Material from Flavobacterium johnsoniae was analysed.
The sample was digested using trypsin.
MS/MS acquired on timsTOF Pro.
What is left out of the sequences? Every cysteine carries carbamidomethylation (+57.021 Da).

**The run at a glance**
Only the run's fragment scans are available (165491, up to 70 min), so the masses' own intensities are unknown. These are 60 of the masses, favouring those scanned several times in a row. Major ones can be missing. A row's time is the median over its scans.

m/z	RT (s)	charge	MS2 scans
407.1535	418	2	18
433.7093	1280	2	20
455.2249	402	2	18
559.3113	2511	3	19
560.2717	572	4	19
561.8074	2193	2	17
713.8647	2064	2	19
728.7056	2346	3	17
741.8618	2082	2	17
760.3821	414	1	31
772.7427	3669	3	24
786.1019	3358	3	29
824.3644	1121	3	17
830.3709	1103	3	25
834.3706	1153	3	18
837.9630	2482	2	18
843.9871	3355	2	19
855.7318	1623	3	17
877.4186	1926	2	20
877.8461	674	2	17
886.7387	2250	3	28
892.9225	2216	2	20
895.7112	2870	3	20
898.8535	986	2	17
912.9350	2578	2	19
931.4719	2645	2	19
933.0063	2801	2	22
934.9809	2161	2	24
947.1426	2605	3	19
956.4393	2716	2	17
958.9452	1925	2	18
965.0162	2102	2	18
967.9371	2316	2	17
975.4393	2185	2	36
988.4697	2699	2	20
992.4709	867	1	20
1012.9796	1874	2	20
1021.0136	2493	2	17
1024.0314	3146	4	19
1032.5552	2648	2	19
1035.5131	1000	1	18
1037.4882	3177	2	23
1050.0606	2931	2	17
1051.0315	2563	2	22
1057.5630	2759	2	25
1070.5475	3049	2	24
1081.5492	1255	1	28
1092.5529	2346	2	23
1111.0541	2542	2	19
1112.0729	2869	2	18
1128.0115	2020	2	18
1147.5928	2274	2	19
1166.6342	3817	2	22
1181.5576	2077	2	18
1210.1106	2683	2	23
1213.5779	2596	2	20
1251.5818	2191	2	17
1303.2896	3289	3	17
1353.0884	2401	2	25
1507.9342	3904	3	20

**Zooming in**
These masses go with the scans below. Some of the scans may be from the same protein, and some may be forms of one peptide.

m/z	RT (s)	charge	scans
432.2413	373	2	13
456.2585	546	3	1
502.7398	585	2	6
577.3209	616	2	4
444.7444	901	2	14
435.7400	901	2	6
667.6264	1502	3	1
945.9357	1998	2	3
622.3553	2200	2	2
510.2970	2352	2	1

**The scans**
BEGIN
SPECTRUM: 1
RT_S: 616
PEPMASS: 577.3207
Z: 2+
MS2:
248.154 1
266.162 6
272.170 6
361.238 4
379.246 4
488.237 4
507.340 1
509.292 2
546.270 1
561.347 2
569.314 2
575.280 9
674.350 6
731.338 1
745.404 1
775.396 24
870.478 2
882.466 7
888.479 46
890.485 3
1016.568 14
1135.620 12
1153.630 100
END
Interpreted peaks: y2 +PR (272.17) | y5 +SSE (575.28) | y6 +V (674.35) | y7 +T (775.40) | y8 +L (888.48) | y9 +K (1016.57) | b2 +HK (266.16) | b3 +L (379.25) | b8 (882.47) | y8-18 (870.48) | b2-18 (248.15) | b3-18 (361.24) | b5-18 (561.35) | parent (1153.63)
Peptide call: HKLTVSSEPR (99%)

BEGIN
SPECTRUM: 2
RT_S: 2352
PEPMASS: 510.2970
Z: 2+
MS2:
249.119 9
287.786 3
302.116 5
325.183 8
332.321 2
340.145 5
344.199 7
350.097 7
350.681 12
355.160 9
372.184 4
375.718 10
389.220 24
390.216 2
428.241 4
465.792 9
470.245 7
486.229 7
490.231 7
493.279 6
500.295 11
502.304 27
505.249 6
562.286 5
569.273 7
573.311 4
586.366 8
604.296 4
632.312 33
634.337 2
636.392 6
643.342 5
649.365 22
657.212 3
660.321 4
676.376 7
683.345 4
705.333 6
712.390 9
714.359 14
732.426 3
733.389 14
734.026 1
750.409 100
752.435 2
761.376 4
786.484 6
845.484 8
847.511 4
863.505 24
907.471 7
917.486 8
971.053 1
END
Interpreted peaks: y3 +NQK (389.22) | y4 +L (502.30) | y5 +F (649.37) | y5^2 (325.18) | y6 +T (750.41) | y6^2 (375.72) | y7 +L (863.51) | y3-17 (372.18) | y6-17 (733.39) | y7-18 (845.48) | b5-18 (500.30)
Peptide call: GVLTFLNQK (99%)

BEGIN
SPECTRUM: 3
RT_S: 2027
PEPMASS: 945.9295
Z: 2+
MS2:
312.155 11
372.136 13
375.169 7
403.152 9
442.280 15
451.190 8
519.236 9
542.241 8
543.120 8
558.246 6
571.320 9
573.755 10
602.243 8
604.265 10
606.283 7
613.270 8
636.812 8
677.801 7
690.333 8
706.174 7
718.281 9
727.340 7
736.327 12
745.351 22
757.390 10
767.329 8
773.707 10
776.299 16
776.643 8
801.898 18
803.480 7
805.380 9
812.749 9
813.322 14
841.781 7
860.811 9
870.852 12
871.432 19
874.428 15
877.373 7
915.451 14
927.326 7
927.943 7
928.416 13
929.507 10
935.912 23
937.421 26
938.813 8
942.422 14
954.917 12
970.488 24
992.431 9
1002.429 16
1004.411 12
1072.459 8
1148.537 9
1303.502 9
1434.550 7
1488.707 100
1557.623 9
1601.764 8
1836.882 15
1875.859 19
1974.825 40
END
Interpreted peaks: y4 (442.28) | y5 +E (571.32) | y7 +GE (757.39) | y8 +N (871.43) | y9 +V (970.49) | y13 (1488.71) | y14 +L (1601.76) | y13-17^2 (736.33) | b8-18 (1002.43) | b11-17 (1303.50) | a3 (375.17) | parent-17^2 (937.42) | internal PNC (372.14)
Peptide call: ECLPNCFVNGEEPVAR (90%)

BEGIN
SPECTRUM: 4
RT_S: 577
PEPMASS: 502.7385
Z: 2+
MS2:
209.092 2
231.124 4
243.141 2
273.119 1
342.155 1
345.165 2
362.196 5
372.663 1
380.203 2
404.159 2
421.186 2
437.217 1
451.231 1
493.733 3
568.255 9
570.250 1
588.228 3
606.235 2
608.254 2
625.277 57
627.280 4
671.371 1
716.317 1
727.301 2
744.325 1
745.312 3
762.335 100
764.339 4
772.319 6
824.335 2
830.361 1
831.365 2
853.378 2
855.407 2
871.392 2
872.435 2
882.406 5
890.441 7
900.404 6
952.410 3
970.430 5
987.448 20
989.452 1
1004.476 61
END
Interpreted peaks: y3 +MDR (421.19) | y4 +F (568.26) | y5 +G (625.28) | y6 +H (762.34) | b3 +NKH (380.20) | b7 (830.36) | y2-17 (273.12) | y3-17 (404.16) | y5-17 (608.25) | y6-18 (744.33) | y6-17 (745.31) | y6-18^2 (372.66) | b3-18 (362.20) | parent-18^2 (493.73) | parent (1004.48) | internal HGF (342.16)
Peptide call: NKHGFMDR (99%)

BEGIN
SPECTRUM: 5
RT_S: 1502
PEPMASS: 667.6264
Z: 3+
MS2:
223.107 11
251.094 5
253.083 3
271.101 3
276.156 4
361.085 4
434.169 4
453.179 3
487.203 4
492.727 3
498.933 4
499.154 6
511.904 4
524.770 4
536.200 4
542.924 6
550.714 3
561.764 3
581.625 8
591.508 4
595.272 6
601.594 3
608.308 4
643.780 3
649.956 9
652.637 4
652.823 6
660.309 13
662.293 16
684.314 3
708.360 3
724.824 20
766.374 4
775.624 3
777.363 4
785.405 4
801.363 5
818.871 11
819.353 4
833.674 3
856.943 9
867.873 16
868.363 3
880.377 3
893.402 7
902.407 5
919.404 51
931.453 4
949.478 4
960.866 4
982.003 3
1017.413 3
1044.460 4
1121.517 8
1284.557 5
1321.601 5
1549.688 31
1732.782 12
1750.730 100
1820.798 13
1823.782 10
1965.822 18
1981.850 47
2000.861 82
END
Interpreted peaks: y2 +EK (276.16) | y5 +NAF (608.31) | y8^2 +DFN (492.73) | y9 +H (1121.52) | y11^2 +PT (660.31) | y12^2 +E (724.82) | y13 +T (1549.69) | y14^2 +S (818.87) | y16^2 +SN (919.40) | b8 (880.38) | b9 +H (1017.41) | y15-18 (1732.78) | y16-17 (1820.80) | b4-18 (434.17) | b5-17 (536.20) | a2 (223.11) | parent (2000.86)
Peptide call: YSNSTEPTHDFNNAFEK (99%)

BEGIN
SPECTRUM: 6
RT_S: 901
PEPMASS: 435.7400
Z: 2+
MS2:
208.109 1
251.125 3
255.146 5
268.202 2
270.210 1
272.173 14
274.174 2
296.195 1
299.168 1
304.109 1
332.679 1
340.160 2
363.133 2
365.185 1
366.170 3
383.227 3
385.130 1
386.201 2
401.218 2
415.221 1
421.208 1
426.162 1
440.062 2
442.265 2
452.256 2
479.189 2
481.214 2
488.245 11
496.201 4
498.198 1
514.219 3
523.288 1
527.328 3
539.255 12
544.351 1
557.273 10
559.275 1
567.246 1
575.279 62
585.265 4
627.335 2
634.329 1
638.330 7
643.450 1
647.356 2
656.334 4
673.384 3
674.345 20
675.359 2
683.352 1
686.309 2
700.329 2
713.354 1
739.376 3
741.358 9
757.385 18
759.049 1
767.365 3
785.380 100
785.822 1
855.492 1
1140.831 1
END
Compared with scan 1, this peptide measures about 283.16 Da lighter. The peaks in common include scan 1's y2, y5 and y6.
Interpreted peaks: y2 +PR (272.17) | y3 +E (401.22) | y4 +S (488.25) | y5 +S (575.28) | y6 +V (674.35) | y7 +T(-h2o) (757.39) | b3 +LT(-h2o)V (296.20) | b4 +S (383.23) | y2-17 (255.15) | y5-18 (557.27) | y6-18 (656.33) | y7-18 (739.38) | b5-18 (452.26) | a3 (268.20)
Peptide call: LT(-h2o)VSSEPR (90%)

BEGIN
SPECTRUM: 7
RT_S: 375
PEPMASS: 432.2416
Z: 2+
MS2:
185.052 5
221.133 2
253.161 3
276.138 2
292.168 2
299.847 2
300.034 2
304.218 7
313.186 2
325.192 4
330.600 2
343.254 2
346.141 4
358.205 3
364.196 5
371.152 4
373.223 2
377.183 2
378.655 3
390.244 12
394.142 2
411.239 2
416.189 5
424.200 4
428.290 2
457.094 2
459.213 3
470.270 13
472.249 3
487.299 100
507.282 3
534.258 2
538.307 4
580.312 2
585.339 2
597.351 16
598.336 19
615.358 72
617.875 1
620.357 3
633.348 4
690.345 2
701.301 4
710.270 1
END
Interpreted peaks: y3 +SKR (390.24) | y4 +P (487.30) | y5 +Q (615.36) | b3 +TFQ (377.18) | y3-17 (373.22) | y4-17 (470.27) | y5-18 (597.35) | y5-17 (598.34) | internal PSK (313.19)
Peptide call: TFQPSKR (95%)

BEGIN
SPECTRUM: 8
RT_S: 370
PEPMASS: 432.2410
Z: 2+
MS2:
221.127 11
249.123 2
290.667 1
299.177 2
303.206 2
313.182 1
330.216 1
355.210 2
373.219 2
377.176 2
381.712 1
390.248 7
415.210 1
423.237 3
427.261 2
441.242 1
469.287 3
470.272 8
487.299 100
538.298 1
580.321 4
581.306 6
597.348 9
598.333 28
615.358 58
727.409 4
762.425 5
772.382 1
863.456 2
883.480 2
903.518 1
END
The same precursor as scan 7 and at about the same time. Shared peaks include that scan's b3, y3, y4 and y5.
Interpreted peaks: y3 +SKR (390.25) | y4 +P (487.30) | y5 +Q (615.36) | y6 +F (762.43) | y6^2 (381.71) | b2 +TF (249.12) | b3 +Q (377.18) | y3-17 (373.22) | y4-18 (469.29) | y4-17 (470.27) | y5-18 (597.35) | y5-17 (598.33) | y5-18^2 (299.18) | a2 (221.13) | parent-18^2 (423.24) | internal QPSK (441.24)
Peptide call: TFQPSKR (99%)

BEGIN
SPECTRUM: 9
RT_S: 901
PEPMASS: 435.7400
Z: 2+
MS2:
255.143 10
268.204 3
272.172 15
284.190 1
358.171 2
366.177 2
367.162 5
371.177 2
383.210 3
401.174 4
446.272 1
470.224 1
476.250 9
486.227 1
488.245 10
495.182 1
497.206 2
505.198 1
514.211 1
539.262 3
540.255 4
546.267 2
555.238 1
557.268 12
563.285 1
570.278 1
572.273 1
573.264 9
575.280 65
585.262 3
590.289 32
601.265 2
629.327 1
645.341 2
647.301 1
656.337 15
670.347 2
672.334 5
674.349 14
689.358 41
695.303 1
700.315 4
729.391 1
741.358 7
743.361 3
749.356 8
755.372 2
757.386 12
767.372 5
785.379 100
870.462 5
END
The same precursor as scan 6 and at about the same time. Shared peaks include that scan's y2, y4, y5, y6 and y7.
Interpreted peaks: y2 +PR (272.17) | y4 +SE (488.25) | y5 +S (575.28) | y6 +V (674.35) | y7 +T(-h2o) (757.39) | y2-17 (255.14) | y5-18 (557.27) | y6-18 (656.34) | a3 (268.20)
Peptide call: LT(-h2o)VSSEPR (90%)

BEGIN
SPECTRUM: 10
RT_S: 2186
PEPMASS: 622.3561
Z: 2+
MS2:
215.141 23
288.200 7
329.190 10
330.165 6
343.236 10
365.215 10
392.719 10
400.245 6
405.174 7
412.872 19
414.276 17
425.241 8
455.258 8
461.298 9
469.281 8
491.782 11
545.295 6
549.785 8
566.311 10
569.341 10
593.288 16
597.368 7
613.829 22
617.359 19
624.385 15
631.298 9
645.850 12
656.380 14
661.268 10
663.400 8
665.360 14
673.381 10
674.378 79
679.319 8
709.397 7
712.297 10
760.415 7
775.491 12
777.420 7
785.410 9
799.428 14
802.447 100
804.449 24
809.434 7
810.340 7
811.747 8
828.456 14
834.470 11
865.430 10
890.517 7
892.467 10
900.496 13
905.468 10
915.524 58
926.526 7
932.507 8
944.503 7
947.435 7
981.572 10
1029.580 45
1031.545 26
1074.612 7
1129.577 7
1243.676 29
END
Interpreted peaks: y2 +LR (288.20) | y6 (674.38) | y7 +Q (802.45) | y8 +L (915.52) | y9 +N (1029.58) | b2 +IT (215.14) | y5-18 (569.34) | y6-18 (656.38) | y7-17 (785.41) | y7-18^2 (392.72) | b4-17 (425.24) | parent-17^2 (613.83)
Peptide call: ITNLQSAIDLR (99%)

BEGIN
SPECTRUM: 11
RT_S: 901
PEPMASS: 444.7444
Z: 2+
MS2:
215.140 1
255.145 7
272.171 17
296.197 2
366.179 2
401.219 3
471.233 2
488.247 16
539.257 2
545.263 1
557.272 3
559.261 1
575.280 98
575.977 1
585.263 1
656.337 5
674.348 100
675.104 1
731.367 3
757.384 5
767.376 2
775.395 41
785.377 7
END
Against scan 6, this peptide measures about 18.01 Da heavier. The peaks in common include that scan's y2, y3, y4, y5 and y6. Moved by the same mass: scan 6's y7 to 775.40.
Interpreted peaks: y2 +PR (272.17) | y3 +E (401.22) | y4 +S (488.25) | y5 +S (575.28) | y6 +V (674.35) | y7 +T (775.40) | b2 +LT (215.14) | y2-17 (255.15) | y5-18 (557.27) | y6-18 (656.34) | y7-18 (757.38) | b3-18 (296.20)
Peptide call: LTVSSEPR (99%)

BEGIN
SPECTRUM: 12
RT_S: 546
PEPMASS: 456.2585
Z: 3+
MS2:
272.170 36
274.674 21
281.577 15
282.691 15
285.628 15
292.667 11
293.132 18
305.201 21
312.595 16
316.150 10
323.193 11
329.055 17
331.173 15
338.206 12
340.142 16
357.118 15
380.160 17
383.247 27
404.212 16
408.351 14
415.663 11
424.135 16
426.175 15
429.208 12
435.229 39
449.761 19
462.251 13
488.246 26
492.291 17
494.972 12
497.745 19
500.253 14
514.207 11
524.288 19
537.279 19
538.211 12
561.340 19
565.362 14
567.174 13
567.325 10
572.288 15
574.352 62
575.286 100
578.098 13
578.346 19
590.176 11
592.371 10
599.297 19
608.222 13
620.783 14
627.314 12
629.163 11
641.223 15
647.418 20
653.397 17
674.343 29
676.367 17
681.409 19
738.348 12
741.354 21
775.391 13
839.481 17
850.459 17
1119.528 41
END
Relative to scan 1, this peptide measures about 213.13 Da heavier. Shared peaks include scan 1's y2, y5, y6 and y7. Moved by the same mass: scan 1's b3 to 592.37 (b5 here).
Interpreted peaks: y2 +PR (272.17) | y4 +SE (488.25) | y5 +S (575.29) | y6 +V (674.34) | y7 +T (775.39) | b5 (592.37) | b4-17 (462.25) | b5-18 (574.35) | b6-18^2 (338.21) | a3 (323.19)
Peptide call: GRHKLTVSSEPR (90%)

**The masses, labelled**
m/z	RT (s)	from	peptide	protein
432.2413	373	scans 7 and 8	TFQPSKR	rpmH
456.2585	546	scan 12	GRHKLTVSSEPR	rpmH
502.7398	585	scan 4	NKHGFMDR	rpmH
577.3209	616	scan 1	HKLTVSSEPR	rpmH
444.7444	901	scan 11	LTVSSEPR	rpmH
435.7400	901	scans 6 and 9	LT(-h2o)VSSEPR	rpmH
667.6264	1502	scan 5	YSNSTEPTHDFNNAFEK	Leucine-rich repeat domain-containing protein (A5FNC6)
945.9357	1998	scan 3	ECLPNCFVNGEEPVAR	Leucine-rich repeat domain-containing protein (A5FNC6)
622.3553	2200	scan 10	ITNLQSAIDLR	Leucine-rich repeat domain-containing protein (A5FNC6)
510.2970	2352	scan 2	GVLTFLNQK	Leucine-rich repeat domain-containing protein (A5FNC6)

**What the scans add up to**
- Scans 1, 4, 6, 7, 8, 9, 11 and 12: 5 peptides of Large ribosomal subunit protein bL34 (rpmH, A0A1B2U1E7). These scans cover residues 5-11, 15-22 and 39-50 of its 53 residues.
- Scans 2, 3, 5 and 10: 4 peptides of Leucine-rich repeat domain-containing protein (Fjoh_0256, A5FNC6). These scans cover residues 54-79, 145-155 and 243-258 of its 260 residues.